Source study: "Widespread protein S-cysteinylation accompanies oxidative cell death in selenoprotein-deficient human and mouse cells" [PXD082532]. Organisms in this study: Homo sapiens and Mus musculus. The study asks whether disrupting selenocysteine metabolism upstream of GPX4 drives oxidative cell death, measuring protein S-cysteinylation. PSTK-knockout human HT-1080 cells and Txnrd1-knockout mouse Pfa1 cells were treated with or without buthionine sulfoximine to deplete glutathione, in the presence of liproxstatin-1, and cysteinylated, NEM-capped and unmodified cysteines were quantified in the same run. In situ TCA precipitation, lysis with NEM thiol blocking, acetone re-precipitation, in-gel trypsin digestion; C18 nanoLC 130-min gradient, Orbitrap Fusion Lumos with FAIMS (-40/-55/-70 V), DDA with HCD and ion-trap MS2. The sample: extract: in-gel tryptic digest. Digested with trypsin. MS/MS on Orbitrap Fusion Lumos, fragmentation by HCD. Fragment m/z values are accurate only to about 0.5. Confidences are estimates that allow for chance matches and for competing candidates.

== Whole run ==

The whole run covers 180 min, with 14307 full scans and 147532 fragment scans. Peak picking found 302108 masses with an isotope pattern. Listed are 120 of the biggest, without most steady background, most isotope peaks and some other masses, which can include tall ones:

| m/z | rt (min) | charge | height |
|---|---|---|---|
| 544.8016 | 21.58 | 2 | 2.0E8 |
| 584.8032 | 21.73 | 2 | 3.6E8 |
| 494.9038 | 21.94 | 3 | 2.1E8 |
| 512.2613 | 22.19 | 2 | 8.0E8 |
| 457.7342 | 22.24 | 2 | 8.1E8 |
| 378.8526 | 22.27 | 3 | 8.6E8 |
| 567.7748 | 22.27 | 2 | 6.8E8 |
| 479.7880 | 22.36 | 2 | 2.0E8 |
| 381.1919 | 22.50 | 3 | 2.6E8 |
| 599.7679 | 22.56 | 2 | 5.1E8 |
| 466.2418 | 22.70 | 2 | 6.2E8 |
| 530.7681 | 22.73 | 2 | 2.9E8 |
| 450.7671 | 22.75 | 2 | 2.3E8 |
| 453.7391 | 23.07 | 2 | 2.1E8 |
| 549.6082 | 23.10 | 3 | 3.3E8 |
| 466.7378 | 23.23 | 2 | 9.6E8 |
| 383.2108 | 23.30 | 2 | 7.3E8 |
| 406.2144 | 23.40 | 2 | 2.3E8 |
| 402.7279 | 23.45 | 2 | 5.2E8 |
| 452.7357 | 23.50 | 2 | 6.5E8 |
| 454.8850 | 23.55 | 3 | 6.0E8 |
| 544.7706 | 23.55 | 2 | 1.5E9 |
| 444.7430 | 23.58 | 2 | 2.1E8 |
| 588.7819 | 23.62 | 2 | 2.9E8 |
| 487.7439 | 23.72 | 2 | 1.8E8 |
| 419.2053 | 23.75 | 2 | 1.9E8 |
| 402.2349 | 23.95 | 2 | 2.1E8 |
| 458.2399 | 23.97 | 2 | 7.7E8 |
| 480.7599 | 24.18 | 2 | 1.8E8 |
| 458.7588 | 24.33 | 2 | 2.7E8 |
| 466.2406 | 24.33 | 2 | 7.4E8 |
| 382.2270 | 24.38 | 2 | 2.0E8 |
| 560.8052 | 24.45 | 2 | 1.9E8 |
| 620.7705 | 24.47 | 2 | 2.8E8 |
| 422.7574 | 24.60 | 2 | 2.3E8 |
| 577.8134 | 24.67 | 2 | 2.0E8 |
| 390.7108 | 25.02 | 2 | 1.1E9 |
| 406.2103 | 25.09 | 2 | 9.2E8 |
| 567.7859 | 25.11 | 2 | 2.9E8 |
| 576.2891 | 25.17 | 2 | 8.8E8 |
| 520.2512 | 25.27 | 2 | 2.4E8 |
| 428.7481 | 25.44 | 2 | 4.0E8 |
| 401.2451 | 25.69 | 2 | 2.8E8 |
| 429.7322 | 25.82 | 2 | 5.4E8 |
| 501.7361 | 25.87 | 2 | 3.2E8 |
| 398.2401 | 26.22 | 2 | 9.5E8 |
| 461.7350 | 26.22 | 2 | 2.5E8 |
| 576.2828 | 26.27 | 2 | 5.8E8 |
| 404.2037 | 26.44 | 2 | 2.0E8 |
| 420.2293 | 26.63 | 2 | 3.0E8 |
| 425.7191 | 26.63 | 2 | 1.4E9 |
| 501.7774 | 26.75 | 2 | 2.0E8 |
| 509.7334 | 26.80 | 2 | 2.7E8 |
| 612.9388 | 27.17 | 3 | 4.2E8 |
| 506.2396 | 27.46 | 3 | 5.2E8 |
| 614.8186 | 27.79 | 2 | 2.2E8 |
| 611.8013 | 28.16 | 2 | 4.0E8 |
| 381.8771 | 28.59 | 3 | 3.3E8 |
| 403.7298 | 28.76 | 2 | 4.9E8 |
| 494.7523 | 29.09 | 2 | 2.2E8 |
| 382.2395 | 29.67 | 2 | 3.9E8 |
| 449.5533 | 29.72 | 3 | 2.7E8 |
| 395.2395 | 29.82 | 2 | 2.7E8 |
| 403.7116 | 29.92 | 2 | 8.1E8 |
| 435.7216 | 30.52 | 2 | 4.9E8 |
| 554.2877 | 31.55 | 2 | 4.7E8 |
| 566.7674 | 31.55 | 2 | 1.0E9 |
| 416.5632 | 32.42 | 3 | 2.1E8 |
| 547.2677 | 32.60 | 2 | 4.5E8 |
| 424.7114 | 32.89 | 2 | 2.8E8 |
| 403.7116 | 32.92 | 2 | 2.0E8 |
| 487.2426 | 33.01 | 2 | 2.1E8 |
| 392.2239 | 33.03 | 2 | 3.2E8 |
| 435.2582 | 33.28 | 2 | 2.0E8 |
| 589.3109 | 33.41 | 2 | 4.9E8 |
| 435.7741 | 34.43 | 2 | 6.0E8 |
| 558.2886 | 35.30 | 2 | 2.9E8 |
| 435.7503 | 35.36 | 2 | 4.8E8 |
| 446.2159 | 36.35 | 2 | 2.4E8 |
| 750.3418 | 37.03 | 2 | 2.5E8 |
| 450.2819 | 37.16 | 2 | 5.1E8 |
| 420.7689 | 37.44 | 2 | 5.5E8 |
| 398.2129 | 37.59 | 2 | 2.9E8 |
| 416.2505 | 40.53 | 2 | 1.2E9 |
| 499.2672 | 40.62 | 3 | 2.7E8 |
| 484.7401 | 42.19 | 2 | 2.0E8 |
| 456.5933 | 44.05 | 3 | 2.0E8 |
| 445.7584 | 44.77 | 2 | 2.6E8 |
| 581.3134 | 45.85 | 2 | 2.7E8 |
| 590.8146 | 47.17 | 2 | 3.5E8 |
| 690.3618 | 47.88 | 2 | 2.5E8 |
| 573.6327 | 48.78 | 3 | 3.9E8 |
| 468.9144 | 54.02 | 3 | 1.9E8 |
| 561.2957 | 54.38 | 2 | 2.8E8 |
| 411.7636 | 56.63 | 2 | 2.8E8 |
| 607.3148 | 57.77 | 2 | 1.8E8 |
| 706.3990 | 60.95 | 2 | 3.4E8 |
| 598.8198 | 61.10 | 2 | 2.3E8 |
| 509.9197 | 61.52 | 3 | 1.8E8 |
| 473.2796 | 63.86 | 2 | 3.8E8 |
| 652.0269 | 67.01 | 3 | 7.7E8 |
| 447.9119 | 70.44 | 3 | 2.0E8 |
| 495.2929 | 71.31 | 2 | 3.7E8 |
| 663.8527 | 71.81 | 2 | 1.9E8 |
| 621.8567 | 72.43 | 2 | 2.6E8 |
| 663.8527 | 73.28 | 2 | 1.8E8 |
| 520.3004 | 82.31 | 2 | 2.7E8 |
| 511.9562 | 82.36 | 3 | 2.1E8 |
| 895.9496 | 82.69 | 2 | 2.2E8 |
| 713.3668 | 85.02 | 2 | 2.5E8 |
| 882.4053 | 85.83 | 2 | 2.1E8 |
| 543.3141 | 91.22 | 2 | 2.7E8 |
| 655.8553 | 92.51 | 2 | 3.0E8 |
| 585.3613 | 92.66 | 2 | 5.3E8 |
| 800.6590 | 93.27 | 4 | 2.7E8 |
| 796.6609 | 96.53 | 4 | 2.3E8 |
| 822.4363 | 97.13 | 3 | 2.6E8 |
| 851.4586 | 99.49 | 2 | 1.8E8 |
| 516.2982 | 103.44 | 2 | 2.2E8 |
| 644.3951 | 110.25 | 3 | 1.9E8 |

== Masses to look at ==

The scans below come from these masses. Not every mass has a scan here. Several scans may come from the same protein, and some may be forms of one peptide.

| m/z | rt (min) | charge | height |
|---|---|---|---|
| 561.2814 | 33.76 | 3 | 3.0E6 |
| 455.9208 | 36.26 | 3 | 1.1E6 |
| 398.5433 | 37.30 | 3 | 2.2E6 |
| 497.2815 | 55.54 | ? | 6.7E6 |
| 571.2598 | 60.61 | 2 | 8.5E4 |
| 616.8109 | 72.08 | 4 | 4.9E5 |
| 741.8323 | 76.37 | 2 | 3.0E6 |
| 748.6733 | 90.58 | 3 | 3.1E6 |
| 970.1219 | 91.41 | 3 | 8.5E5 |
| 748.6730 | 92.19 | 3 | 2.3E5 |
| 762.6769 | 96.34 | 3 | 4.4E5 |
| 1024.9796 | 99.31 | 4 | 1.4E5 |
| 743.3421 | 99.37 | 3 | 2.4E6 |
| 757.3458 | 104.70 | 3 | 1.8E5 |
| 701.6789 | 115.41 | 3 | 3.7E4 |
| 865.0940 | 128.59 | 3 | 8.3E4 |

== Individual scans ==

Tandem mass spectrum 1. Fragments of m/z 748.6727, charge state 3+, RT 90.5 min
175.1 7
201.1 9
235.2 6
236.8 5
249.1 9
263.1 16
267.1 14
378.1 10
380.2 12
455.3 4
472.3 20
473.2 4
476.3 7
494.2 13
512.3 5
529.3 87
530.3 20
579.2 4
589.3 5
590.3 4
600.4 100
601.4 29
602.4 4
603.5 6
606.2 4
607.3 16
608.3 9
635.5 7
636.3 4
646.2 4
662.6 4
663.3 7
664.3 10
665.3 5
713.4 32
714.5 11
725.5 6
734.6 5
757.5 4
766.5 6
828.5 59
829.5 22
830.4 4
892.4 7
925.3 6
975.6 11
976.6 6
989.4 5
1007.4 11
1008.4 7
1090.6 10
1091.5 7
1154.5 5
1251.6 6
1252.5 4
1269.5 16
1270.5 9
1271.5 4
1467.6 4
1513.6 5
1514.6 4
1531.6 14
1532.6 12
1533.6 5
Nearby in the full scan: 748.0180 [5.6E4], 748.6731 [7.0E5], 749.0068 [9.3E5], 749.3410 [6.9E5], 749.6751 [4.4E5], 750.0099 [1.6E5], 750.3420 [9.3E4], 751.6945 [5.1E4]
Ions assigned: {"175.1": "y1 +R", "472.3": "y4 +PSI", "236.8": "y4++", "529.3": "y5 +G", "600.4": "y6 +A", "713.4": "y7 +I", "828.5": "y8 +D", "975.6": "y9 +F", "1090.6": "y10 +D", "267.1": "b2 +EH", "380.2": "b3 +I", "494.2": "b4 +N", "607.3": "b5 +L", "664.3": "b6 +G", "892.4": "b7 +C[Nethylmaleimide]", "1007.4": "b8 +D", "1154.5": "b9 +M[Oxidation]", "1269.5": "b10 +D", "635.5": "b10++", "1531.6": "b12 +FD", "766.5": "b12++", "455.3": "y4-NH3", "512.3": "y5-NH3", "249.1": "b2-H2O", "476.3": "b4-H2O", "589.3": "b5-H2O", "1251.6": "b10-H2O", "1513.6": "b12-H2O", "473.2": "y4 isotope", "530.3": "y5 isotope", "601.4": "y6 isotope", "665.3": "b6 isotope", "714.5": "y7 isotope", "829.5": "y8 isotope", "976.6": "y9 isotope", "1008.4": "b8 isotope", "1091.5": "y10 isotope", "1270.5": "b10 isotope", "1532.6": "b12 isotope"}
Proposed sequence: EHINLGC[Nethylmaleimide]DM[Oxidation]DFDIAGPSIR - almost certain, 99%
Source protein: Non-selective voltage-gated ion channel VDAC1 (VDAC1, P21796, Homo sapiens)

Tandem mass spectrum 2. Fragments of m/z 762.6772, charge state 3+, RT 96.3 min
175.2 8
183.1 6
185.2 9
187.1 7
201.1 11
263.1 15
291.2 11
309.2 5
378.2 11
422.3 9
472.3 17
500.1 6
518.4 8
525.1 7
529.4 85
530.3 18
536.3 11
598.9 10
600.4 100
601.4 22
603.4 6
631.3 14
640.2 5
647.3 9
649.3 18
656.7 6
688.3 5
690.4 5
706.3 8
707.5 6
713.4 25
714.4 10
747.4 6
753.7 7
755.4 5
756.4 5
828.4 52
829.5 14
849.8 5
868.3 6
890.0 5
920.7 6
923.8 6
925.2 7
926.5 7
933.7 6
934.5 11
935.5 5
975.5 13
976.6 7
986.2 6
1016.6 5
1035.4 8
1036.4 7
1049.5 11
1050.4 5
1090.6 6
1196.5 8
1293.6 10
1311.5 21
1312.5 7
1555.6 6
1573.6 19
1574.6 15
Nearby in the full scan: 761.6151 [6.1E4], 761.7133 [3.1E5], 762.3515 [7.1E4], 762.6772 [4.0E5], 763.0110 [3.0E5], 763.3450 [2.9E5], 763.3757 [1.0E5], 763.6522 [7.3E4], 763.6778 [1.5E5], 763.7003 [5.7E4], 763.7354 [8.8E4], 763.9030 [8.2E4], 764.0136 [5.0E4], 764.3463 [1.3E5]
Against scan 1, the neutral mass is about 42.01 Da heavier. Recurring here: that scan's y1, y4, y5, y6, y7, y8, y9 and y10. Shifted by that mass: that scan's b2 to 309.2, b3 to 422.3, b4 to 536.3, b5 to 649.3, b6 to 706.3.
Ions assigned: {"175.2": "y1 +R", "472.3": "y4 +PSI", "529.4": "y5 +G", "600.4": "y6 +A", "713.4": "y7 +I", "828.4": "y8 +D", "975.5": "y9 +F", "1090.6": "y10 +D", "309.2": "b2 +[Acetyl]-EH", "422.3": "b3 +I", "536.3": "b4 +N", "649.3": "b5 +L", "706.3": "b6 +G", "934.5": "b7 +C[Nethylmaleimide]", "1049.5": "b8 +D", "525.1": "b8++", "1196.5": "b9 +M[Oxidation]", "598.9": "b9++", "1311.5": "b10 +D", "1573.6": "b12 +FD", "291.2": "b2-H2O", "631.3": "b5-H2O", "688.3": "b6-H2O", "1293.6": "b10-H2O", "647.3": "b10-H2O++", "1555.6": "b12-H2O", "530.3": "y5 isotope", "601.4": "y6 isotope", "714.4": "y7 isotope", "829.5": "y8 isotope", "935.5": "b7 isotope", "976.6": "y9 isotope", "1050.4": "b8 isotope", "1312.5": "b10 isotope", "1574.6": "b12 isotope"}
Proposed sequence: [Acetyl]-EHINLGC[Nethylmaleimide]DM[Oxidation]DFDIAGPSIR - about even, 60%; alternatively anything else - about even, 40%
Source protein: Non-selective voltage-gated ion channel VDAC1 (VDAC1, P21796, Homo sapiens), if the peptide is right

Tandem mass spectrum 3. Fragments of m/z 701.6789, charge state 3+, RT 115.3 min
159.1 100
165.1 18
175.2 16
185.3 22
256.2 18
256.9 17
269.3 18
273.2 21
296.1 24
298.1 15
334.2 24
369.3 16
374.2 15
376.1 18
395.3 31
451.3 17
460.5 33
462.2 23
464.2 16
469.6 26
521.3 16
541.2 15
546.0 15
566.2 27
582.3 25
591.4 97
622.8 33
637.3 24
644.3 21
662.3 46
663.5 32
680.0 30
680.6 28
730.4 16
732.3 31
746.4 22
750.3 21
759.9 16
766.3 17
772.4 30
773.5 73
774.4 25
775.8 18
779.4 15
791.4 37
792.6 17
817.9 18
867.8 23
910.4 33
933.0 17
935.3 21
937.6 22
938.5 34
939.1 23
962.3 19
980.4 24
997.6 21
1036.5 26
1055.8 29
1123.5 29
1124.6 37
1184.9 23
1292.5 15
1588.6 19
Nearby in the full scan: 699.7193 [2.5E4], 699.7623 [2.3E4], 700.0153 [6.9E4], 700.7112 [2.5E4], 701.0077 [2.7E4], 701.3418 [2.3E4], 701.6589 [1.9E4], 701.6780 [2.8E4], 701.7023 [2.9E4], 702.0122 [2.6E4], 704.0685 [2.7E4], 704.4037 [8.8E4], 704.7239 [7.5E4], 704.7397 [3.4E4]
Ions assigned: {"395.3": "y3 +TFK", "591.4": "y5 +PV", "296.1": "y5++", "662.3": "y6 +A", "937.6": "y8 +FQ", "469.6": "y8++", "1123.5": "y9 +W", "980.4": "b8", "772.4": "y7-H2O", "773.5": "y7-NH3", "256.2": "b3-H2O", "175.2": "a2", "460.5": "b4 or y8-H2O++", "159.1": "imm. W", "774.4": "y7-NH3 isotope"}
Proposed sequence: TTAWEDYIWFQAPVTFK - highly likely, 90%
Source protein: MAD2L1-binding protein (MAD2L1BP, Q15013, Homo sapiens)

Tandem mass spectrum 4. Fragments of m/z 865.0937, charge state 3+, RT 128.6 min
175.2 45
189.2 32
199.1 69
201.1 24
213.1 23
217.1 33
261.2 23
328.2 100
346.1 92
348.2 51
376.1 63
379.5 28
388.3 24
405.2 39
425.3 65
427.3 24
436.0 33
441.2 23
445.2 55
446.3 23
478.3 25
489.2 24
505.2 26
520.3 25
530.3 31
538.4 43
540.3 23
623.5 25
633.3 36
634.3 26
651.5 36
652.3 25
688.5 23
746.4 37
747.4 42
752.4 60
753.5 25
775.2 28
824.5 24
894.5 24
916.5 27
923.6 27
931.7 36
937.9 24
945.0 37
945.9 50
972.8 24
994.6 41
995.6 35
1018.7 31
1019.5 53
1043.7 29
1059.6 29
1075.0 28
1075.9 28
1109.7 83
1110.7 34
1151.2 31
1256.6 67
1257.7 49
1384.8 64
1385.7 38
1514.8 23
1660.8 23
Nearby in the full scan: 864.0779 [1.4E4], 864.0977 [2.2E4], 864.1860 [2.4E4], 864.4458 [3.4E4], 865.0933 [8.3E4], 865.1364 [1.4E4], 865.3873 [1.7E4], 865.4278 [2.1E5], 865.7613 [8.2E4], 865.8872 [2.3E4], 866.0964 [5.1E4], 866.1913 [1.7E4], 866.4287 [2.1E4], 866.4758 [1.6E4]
Ions assigned: {"175.2": "y1 +R", "425.3": "y3 +HL", "213.1": "y3++", "538.4": "y4 +L", "651.5": "y5 +L", "752.4": "y6 +T", "994.6": "y8 +EL", "1109.7": "y9 +D", "1256.6": "y10 +F", "1384.8": "y11 +Q", "1660.8": "y13 +FE", "945.0": "y14++ +C[Nethylmaleimide]", "1018.7": "y15++ +F", "1075.0": "y16++ +L", "217.1": "b2 +DT", "346.1": "b3 +E", "445.2": "b4 +V", "520.3": "y4-H2O", "199.1": "b2-H2O", "328.2": "b3-H2O", "427.3": "b4-H2O", "540.3": "b5-H2O", "1019.5": "b16-H2O++", "189.2": "a2", "753.5": "y6 isotope", "1110.7": "y9 isotope", "1257.7": "y10 isotope", "1385.7": "y11 isotope"}
Proposed sequence: DTEVLFC[Nethylmaleimide]FEQFDELTLLHLR - almost certain, 99%
Source protein: Heat shock protein 75 kDa, mitochondrial (TRAP1, Q12931, Homo sapiens)

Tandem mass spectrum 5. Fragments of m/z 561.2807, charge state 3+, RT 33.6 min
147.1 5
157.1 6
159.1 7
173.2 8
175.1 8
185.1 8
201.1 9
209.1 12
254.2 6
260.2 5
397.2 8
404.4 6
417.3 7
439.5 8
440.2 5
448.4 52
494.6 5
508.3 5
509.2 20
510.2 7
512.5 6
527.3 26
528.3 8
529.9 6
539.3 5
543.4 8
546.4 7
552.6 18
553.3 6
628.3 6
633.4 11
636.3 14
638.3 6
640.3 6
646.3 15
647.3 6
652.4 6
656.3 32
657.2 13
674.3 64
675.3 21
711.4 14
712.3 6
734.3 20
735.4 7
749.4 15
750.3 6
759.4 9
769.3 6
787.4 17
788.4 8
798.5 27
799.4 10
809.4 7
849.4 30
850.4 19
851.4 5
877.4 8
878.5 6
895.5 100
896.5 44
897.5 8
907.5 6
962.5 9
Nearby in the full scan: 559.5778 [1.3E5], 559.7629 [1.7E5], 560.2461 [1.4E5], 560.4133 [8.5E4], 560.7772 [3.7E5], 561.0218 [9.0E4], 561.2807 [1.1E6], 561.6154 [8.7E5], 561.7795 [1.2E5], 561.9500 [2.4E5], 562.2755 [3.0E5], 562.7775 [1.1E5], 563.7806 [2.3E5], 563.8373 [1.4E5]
Ions assigned: {"147.1": "y1 +K", "260.2": "y2 +L", "397.2": "y3 +H", "640.3": "y5 +NE", "711.4": "y6 +A", "798.5": "y7 +S", "895.5": "y8 +P", "448.4": "y8++", "209.1": "b2 +HA", "527.3": "b6", "674.3": "b7 +F", "787.4": "b8 +L", "508.3": "y4-H2O", "509.2": "b6-H2O", "656.3": "b7-H2O", "646.3": "a7", "759.4": "b15-H2O++ or a8", "510.2": "b6-H2O isotope", "528.3": "b6 isotope", "657.2": "b7-H2O isotope", "675.3": "b7 isotope", "712.3": "y6 isotope", "788.4": "b8 isotope", "799.4": "y7 isotope", "896.5": "y8 isotope"}
Proposed sequence: HASSGSFLPSANEHLK - almost certain, 99%
Source protein: Glutaredoxin-3 (GLRX3, O76003, Homo sapiens)

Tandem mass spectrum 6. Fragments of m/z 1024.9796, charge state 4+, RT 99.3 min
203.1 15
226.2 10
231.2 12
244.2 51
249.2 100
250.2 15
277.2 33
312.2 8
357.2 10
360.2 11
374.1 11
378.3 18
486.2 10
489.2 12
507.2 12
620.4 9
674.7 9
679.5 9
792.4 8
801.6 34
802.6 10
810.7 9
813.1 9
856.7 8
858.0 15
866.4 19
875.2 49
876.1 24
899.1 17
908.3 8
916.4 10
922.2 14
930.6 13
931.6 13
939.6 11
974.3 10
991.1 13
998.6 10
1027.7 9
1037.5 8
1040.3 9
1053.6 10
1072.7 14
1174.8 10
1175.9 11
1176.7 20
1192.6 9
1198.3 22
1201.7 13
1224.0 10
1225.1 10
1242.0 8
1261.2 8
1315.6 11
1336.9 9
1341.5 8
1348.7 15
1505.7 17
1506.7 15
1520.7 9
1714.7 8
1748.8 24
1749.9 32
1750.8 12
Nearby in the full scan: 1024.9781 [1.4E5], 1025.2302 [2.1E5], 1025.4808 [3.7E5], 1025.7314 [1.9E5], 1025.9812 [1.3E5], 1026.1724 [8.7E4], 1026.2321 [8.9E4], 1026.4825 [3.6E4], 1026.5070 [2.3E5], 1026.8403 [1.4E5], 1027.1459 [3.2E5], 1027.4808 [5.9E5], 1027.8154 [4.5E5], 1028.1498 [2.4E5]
Ions assigned: {"244.2": "y2 +PK", "357.2": "y3 +L", "486.2": "y4 +E", "856.7": "y7 +KEI", "1072.7": "y9 +SE", "1201.7": "y10 +E", "1348.7": "y11 +F", "1520.7": "y13 +TA", "1748.8": "y15 +PM", "1174.8": "y20++", "1040.3": "y26+++", "277.2": "b2 +YI", "378.3": "b3 +T", "507.2": "b4 +E", "226.2": "y2-H2O", "360.2": "b3-H2O", "249.2": "a2", "875.2": "y15++ or b14++", "1224.0": "y21++ or b20++", "1749.9": "b29++ or b14"}
Proposed sequence: YITEPEM[Oxidation]VFEEHEVNEDIQPMTAFESEKEIELPK - highly likely, 90%
Source protein: G-rich sequence factor 1 (GRSF1, Q12849, Homo sapiens)

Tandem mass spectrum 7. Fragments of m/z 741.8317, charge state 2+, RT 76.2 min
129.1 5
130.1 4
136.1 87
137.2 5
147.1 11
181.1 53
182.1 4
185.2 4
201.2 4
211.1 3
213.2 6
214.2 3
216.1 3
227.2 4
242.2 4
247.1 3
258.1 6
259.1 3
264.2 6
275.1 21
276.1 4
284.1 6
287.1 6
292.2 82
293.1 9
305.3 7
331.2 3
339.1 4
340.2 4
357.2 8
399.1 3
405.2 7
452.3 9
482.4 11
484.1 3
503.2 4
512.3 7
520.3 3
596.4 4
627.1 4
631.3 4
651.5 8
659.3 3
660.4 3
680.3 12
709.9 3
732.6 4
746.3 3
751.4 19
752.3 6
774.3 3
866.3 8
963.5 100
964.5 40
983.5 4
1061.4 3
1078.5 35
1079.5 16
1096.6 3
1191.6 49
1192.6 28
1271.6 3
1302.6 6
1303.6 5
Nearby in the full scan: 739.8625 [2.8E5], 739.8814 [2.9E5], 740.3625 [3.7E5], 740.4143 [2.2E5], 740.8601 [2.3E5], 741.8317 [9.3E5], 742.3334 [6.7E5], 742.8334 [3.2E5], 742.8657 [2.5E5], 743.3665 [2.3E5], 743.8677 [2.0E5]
Ions assigned: {"147.1": "y1 +K", "305.3": "y3 +SA", "452.3": "y4 +F", "680.3": "y5 +C[Nethylmaleimide]", "751.4": "y6 +A", "866.3": "y7 +D", "963.5": "y8 +P", "482.4": "y8++", "1078.5": "y9 +D", "1191.6": "y10 +I", "596.4": "y10++", "660.4": "y11++ +Q", "292.2": "b2 +YQ", "405.2": "b3 +I", "520.3": "b4 +D", "129.1": "y1-H2O", "201.2": "y2-NH3", "1061.4": "y9-NH3", "1302.6": "y11-NH3", "275.1": "b2-NH3", "503.2": "b4-NH3", "264.2": "a2", "752.3": "y6 isotope", "964.5": "y8 isotope", "1079.5": "y9 isotope", "1192.6": "y10 isotope", "1303.6": "y11-NH3 isotope"}
Proposed sequence: YQIDPDAC[Nethylmaleimide]FSAK - almost certain, 99%
Source protein: Non-selective voltage-gated ion channel VDAC1 (VDAC1, P21796, Homo sapiens)

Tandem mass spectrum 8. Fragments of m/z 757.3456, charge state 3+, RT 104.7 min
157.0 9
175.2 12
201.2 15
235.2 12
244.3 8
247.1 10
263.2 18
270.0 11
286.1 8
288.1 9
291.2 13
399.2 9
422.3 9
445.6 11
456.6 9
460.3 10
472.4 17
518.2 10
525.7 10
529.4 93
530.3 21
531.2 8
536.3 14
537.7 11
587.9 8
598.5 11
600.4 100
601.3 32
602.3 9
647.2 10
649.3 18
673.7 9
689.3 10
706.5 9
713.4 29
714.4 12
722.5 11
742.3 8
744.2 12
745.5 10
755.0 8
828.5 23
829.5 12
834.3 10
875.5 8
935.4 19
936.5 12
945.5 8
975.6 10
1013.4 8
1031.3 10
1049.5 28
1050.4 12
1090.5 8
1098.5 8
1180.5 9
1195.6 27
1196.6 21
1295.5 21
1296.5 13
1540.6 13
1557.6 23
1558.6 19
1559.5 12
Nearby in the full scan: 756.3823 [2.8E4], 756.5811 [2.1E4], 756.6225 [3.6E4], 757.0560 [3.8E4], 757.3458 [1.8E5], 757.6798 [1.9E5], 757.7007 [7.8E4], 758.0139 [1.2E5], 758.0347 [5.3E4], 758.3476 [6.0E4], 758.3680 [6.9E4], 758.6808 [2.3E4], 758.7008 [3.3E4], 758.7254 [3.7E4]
Relative to scan 1, this peptide measures about 26.02 Da heavier. Recurring here: that scan's y1, y4, y5, y6, y7, y8, y9 and y10. Moved by the same mass: scan 1's b9 to 1180.5, b10 to 1295.5, b12 to 1557.6.
Ions assigned: {"175.2": "y1 +R", "288.1": "y2 +I", "472.4": "y4 +PS", "529.4": "y5 +G", "600.4": "y6 +A", "713.4": "y7 +I", "828.5": "y8 +D", "975.6": "y9 +F", "1090.5": "y10 +D", "422.3": "b3 +[Acetyl]-EHI", "536.3": "b4 +N", "649.3": "b5 +L", "706.5": "b6 +G", "1049.5": "b8 +C[Nethylmaleimide]D", "525.7": "b8++", "1180.5": "b9 +M", "1295.5": "b10 +D", "1557.6": "b12 +FD", "291.2": "b2-H2O", "689.3": "b6-NH3", "530.3": "y5 isotope", "601.3": "y6 isotope", "714.4": "y7 isotope", "829.5": "y8 isotope", "1050.4": "b8 isotope", "1296.5": "b10 isotope", "1558.6": "b12 isotope"}
Proposed sequence: [Acetyl]-EHINLGC[Nethylmaleimide]DMDFDIAGPSIR - more likely than not, 75%; alternatively anything else - less likely, 25%
Source protein: Non-selective voltage-gated ion channel VDAC1 (VDAC1, P21796, Homo sapiens), if the peptide is right

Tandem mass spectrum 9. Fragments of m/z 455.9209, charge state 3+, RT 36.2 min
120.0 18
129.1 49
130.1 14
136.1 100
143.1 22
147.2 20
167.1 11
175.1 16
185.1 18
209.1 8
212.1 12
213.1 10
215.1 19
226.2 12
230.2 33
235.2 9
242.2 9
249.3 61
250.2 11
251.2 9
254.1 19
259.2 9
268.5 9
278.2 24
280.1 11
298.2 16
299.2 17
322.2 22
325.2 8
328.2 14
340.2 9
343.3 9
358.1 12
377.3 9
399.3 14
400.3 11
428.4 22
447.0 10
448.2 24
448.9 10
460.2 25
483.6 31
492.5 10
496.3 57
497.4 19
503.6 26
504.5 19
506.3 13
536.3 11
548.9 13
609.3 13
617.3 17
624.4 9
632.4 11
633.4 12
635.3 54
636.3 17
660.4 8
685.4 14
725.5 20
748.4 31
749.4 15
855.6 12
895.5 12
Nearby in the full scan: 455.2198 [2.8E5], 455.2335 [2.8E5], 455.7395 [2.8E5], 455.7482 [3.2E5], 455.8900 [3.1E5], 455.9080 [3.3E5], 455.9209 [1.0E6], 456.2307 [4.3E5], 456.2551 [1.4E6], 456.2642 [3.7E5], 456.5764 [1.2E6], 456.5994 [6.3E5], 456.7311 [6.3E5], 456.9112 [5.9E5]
Ions assigned: no assignments
Proposed sequence: none found

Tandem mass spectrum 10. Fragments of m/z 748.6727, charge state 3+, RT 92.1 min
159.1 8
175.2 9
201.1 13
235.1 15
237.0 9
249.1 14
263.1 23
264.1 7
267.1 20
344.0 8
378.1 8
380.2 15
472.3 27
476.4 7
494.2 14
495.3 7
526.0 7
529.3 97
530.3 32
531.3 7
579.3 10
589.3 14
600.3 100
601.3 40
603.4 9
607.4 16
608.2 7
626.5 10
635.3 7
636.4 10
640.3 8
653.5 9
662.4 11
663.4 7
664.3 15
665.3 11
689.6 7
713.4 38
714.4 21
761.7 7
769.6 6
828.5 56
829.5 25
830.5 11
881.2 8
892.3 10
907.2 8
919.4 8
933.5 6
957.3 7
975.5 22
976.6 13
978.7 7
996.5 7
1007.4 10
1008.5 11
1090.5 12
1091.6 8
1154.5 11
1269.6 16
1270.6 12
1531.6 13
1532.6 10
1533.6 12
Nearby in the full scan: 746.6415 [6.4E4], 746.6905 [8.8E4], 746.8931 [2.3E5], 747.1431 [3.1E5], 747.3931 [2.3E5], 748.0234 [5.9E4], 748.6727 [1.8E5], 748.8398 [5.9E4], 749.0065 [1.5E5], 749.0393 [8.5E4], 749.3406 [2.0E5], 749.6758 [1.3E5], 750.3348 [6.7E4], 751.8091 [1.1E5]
The same precursor as scan 1, but 2 min later. Recurring here: scan 1's y1, y4, y5, y6, y7, y8, y9 and y10.
Ions assigned: {"175.2": "y1 +R", "472.3": "y4 +PSI", "529.3": "y5 +G", "600.3": "y6 +A", "713.4": "y7 +I", "828.5": "y8 +D", "975.5": "y9 +F", "1090.5": "y10 +D", "267.1": "b2 +EH", "380.2": "b3 +I", "494.2": "b4 +N", "607.4": "b5 +L", "664.3": "b6 +G", "892.3": "b7 +C[Nethylmaleimide]", "1007.4": "b8 +D", "1154.5": "b9 +M[Oxidation]", "1269.6": "b10 +D", "635.3": "b10++", "1531.6": "b12 +FD", "249.1": "b2-H2O", "589.3": "b5-H2O", "530.3": "y5 isotope", "601.3": "y6 isotope", "608.2": "b5 isotope", "714.4": "y7 isotope", "829.5": "y8 isotope", "976.6": "y9 isotope", "1091.6": "y10 isotope", "1270.6": "b10 isotope", "1532.6": "b12 isotope"}
Proposed sequence: EHINLGC[Nethylmaleimide]DM[Oxidation]DFDIAGPSIR - almost certain, 99%
Source protein: Non-selective voltage-gated ion channel VDAC1 (VDAC1, P21796, Homo sapiens)

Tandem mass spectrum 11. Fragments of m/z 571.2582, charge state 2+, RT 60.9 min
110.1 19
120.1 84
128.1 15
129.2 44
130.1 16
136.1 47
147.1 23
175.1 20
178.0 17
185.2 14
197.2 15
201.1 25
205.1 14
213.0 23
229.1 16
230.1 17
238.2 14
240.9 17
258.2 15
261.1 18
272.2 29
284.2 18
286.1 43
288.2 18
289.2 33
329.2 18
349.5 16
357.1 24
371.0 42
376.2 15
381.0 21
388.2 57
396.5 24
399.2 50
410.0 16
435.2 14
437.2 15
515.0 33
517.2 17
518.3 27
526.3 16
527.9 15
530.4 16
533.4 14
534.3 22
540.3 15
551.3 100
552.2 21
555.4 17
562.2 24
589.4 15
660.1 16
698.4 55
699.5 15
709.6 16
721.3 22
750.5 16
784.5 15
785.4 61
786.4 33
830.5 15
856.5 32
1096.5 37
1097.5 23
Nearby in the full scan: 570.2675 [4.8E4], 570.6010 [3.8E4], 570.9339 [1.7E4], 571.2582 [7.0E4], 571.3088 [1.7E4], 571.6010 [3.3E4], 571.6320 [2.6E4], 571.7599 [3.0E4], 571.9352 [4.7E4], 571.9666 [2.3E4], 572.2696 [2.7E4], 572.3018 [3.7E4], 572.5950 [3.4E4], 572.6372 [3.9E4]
Ions assigned: {"175.1": "y1 +R", "289.2": "y2 +N", "388.2": "y3 +V", "551.3": "y4 +Y", "698.4": "y5 +F", "785.4": "y6 +S", "856.5": "y7 +A", "286.1": "b2 +C[Nethylmaleimide]G", "357.1": "b3 +A", "272.2": "y2-NH3", "201.1": "a1", "258.2": "a2", "329.2": "a3", "562.2": "p-H2O++", "120.1": "imm. F", "136.1": "imm. Y", "552.2": "y4 isotope", "699.5": "y5 isotope", "786.4": "y6 isotope"}
Proposed sequence: C[Nethylmaleimide]GASFYVNR - almost certain, 99%
Source protein: Isoform 8 of SUN domain-containing protein 1 (SUN1, O94901-9, Homo sapiens) (or a close relative)

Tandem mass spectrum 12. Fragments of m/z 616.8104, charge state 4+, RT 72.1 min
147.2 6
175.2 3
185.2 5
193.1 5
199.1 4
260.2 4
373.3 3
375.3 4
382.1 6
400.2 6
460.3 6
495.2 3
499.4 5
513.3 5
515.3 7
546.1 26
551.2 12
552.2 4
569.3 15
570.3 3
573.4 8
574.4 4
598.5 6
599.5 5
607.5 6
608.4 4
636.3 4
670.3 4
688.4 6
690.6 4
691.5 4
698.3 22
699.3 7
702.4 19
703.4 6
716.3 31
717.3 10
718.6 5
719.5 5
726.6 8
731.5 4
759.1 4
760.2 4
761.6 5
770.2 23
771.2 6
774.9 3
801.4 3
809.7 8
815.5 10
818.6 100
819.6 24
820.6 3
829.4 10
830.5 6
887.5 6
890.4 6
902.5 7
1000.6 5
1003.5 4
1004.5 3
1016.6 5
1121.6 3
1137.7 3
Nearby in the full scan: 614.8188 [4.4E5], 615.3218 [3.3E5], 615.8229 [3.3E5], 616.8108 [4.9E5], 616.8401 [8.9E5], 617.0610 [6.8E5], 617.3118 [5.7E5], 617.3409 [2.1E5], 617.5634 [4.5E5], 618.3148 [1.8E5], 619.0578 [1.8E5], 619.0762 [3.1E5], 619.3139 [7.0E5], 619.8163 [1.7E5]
Ions assigned: {"175.2": "y1 +R", "515.3": "y4 +LNL", "887.5": "y7 +KED", "1000.6": "y8 +L", "1137.7": "y9 +H", "770.2": "y13++", "818.6": "y14++ +P", "546.1": "y14+++", "569.3": "b6", "716.3": "b7 +F", "829.4": "b8 +L", "551.2": "b6-H2O", "698.3": "b7-H2O", "552.2": "b6-H2O isotope", "570.3": "b6 isotope", "699.3": "b7-H2O isotope", "717.3": "b7 isotope", "830.5": "b8 isotope"}
Proposed sequence: [Acetyl]-HASSGSFLPSANEHLKEDLNLR - more likely than not, 80%; alternatively anything else - less likely, 20%
Source protein: Glutaredoxin-3 (GLRX3, O76003, Homo sapiens), if the peptide is right

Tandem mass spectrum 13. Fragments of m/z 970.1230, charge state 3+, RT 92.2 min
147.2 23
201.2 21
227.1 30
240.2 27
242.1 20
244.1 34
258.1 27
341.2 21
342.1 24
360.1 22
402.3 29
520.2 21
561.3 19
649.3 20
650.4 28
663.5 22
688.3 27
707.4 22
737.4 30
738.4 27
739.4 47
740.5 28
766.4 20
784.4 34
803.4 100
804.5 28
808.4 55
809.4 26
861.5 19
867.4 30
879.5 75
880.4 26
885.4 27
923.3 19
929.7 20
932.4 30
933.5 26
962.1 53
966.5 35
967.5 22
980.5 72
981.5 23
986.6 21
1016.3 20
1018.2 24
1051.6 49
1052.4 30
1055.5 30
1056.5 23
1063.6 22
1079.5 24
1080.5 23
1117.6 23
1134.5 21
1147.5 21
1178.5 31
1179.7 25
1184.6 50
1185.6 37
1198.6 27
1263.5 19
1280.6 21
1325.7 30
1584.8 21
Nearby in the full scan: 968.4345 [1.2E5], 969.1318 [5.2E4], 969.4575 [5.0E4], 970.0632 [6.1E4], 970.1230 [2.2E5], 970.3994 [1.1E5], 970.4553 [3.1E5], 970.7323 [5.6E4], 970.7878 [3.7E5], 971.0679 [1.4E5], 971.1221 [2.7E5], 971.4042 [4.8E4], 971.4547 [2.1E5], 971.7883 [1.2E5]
Ions assigned: {"147.2": "y1 +K", "1325.7": "y11", "663.5": "y11++", "1178.5": "y19++", "932.4": "y22+++ +IYY", "966.5": "b7", "1063.6": "b8 +P", "1134.5": "b18++", "1280.6": "b20++ +YE", "649.3": "b5-H2O", "650.4": "b5-NH3", "967.5": "b7 isotope"}
Proposed sequence: NIYYLC[Nethylmaleimide]APNRHLAEHSPYYEAMK - highly likely, 85%; alternatively anything else - less likely, 15%
Source protein: Heat shock protein 75 kDa, mitochondrial (TRAP1, Q12931, Homo sapiens)

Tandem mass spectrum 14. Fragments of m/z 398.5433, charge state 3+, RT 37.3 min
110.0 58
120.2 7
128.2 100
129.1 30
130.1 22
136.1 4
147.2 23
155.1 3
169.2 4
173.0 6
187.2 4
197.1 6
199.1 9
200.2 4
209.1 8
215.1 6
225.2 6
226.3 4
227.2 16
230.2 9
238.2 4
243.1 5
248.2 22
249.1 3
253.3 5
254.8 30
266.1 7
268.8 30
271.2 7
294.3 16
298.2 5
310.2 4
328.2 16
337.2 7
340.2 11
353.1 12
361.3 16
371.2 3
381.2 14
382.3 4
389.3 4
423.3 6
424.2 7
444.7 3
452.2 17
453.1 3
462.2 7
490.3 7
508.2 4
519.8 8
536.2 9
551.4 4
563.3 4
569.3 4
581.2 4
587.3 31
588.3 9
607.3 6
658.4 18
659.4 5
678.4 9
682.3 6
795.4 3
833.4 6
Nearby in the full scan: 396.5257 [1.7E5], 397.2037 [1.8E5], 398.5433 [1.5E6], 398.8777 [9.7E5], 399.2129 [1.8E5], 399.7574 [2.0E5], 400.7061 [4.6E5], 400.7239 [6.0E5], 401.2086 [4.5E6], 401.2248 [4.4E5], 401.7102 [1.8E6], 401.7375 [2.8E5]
Ions assigned: {"147.2": "y1 +K", "248.2": "y2 +T", "361.3": "y3 +L", "490.3": "y4 +E", "587.3": "y5 +P", "294.3": "y5++", "658.4": "y6 +A", "795.4": "y7 +H", "519.8": "y10++ +DGA", "271.2": "b2 +[Acetyl]-LD", "328.2": "b3 +G", "536.2": "b5 +AH", "268.8": "b5++", "607.3": "b6 +A", "353.1": "b7++ +P", "833.4": "b8 +E", "230.2": "y2-H2O", "569.3": "y5-H2O", "310.2": "b3-H2O", "381.2": "b4-H2O", "128.2": "a1", "243.1": "a2", "371.2": "a4", "110.0": "imm. H", "382.3": "b4-H2O isotope", "588.3": "y5 isotope", "659.4": "y6 isotope"}
Proposed sequence: [Acetyl]-LDGAHAPELTK - highly likely, 90%
Source protein: Glutaredoxin-3 (GLRX3, O76003, Homo sapiens)

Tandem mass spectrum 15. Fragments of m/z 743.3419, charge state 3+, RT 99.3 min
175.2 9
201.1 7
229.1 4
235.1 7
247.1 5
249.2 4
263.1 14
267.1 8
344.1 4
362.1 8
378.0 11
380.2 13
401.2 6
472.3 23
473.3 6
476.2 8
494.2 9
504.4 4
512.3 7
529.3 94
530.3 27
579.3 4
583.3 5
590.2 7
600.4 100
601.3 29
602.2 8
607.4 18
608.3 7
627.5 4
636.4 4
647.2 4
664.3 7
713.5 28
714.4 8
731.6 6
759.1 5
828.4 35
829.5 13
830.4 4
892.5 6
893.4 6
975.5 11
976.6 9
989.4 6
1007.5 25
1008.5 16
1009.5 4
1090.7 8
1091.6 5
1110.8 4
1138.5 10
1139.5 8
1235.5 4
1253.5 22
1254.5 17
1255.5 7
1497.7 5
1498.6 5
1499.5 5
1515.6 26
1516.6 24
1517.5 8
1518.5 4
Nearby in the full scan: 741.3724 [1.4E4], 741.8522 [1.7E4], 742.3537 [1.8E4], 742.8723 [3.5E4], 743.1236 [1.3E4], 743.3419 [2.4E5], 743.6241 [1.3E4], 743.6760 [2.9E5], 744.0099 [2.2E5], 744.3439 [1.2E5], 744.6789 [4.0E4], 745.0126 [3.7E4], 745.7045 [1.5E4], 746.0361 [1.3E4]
Relative to scan 1, this peptide measures about 15.99 Da lighter. Shared peaks include scan 1's y1, y4, y5, y6, y7, y8, y9 and y10. Shifted by that mass, divided by the ion's charge: that scan's b9 to 1138.5, b10 to 1253.5, b10++ to 627.5, b12 to 1515.6.
Ions assigned: {"175.2": "y1 +R", "472.3": "y4 +PSI", "529.3": "y5 +G", "600.4": "y6 +A", "713.5": "y7 +I", "828.4": "y8 +D", "975.5": "y9 +F", "1090.7": "y10 +D", "267.1": "b2 +EH", "380.2": "b3 +I", "494.2": "b4 +N", "607.4": "b5 +L", "664.3": "b6 +G", "892.5": "b7 +C[Nethylmaleimide]", "1007.5": "b8 +D", "504.4": "b8++", "1138.5": "b9 +M", "1253.5": "b10 +D", "627.5": "b10++", "1515.6": "b12 +FD", "512.3": "y5-NH3", "583.3": "y6-NH3", "249.2": "b2-H2O", "476.2": "b4-H2O", "989.4": "b8-H2O", "1235.5": "b10-H2O", "1497.7": "b12-H2O", "1498.6": "b12-NH3", "636.4": "a6", "473.3": "y4 isotope", "530.3": "y5 isotope", "601.3": "y6 isotope", "608.3": "b5 isotope", "714.4": "y7 isotope", "829.5": "y8 isotope", "1008.5": "b8 isotope", "1091.6": "y10 isotope", "1139.5": "b9 isotope", "1254.5": "b10 isotope", "1499.5": "b12-NH3 isotope", "1516.6": "b12 isotope"}
Proposed sequence: EHINLGC[Nethylmaleimide]DMDFDIAGPSIR - almost certain, 99%
Source protein: Non-selective voltage-gated ion channel VDAC1 (VDAC1, P21796, Homo sapiens)

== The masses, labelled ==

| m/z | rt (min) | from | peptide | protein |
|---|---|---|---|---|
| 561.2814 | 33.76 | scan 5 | HASSGSFLPSANEHLK | GLRX3 |
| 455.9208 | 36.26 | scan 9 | unassigned | - |
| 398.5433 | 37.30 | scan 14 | [Acetyl]-LDGAHAPELTK | GLRX3 |
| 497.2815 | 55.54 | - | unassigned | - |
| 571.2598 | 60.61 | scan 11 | C[Nethylmaleimide]GASFYVNR | SUN1 (or a close relative) |
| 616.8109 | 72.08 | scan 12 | [Acetyl]-HASSGSFLPSANEHLKEDLNLR (uncertain) | GLRX3, if the peptide is right |
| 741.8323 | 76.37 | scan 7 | YQIDPDAC[Nethylmaleimide]FSAK | VDAC1 |
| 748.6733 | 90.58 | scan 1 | EHINLGC[Nethylmaleimide]DM[Oxidation]DFDIAGPSIR | VDAC1 |
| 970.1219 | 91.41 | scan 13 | NIYYLC[Nethylmaleimide]APNRHLAEHSPYYEAMK | TRAP1 |
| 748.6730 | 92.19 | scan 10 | EHINLGC[Nethylmaleimide]DM[Oxidation]DFDIAGPSIR | VDAC1 |
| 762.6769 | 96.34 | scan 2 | [Acetyl]-EHINLGC[Nethylmaleimide]DM[Oxidation]DFDIAGPSIR (uncertain) | VDAC1, if the peptide is right |
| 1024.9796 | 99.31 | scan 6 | YITEPEM[Oxidation]VFEEHEVNEDIQPMTAFESEKEIELPK | GRSF1 |
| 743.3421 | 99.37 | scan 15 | EHINLGC[Nethylmaleimide]DMDFDIAGPSIR | VDAC1 |
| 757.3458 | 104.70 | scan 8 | [Acetyl]-EHINLGC[Nethylmaleimide]DMDFDIAGPSIR (uncertain) | VDAC1, if the peptide is right |
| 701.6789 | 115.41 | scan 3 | TTAWEDYIWFQAPVTFK | MAD2L1BP |
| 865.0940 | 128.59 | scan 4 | DTEVLFC[Nethylmaleimide]FEQFDELTLLHLR | TRAP1 |

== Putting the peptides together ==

- Scans 1, 7, 10 and 15: 2 peptides of Non-selective voltage-gated ion channel VDAC1 (VDAC1, P21796, Homo sapiens). These scans cover residues 121-139 and 225-236 of its 283 residues. Scans 2 and 8 may belong here too.
- Scans 4 and 13: 2 peptides of Heat shock protein 75 kDa, mitochondrial (TRAP1, Q12931, Homo sapiens). These scans cover residues 496-518 and 521-540 of its 704 residues.
- Scans 5 and 14: 2 peptides of Glutaredoxin-3 (GLRX3, O76003, Homo sapiens). These scans cover residues 100-110 and 115-130 of its 335 residues. Scan 12 may belong here too.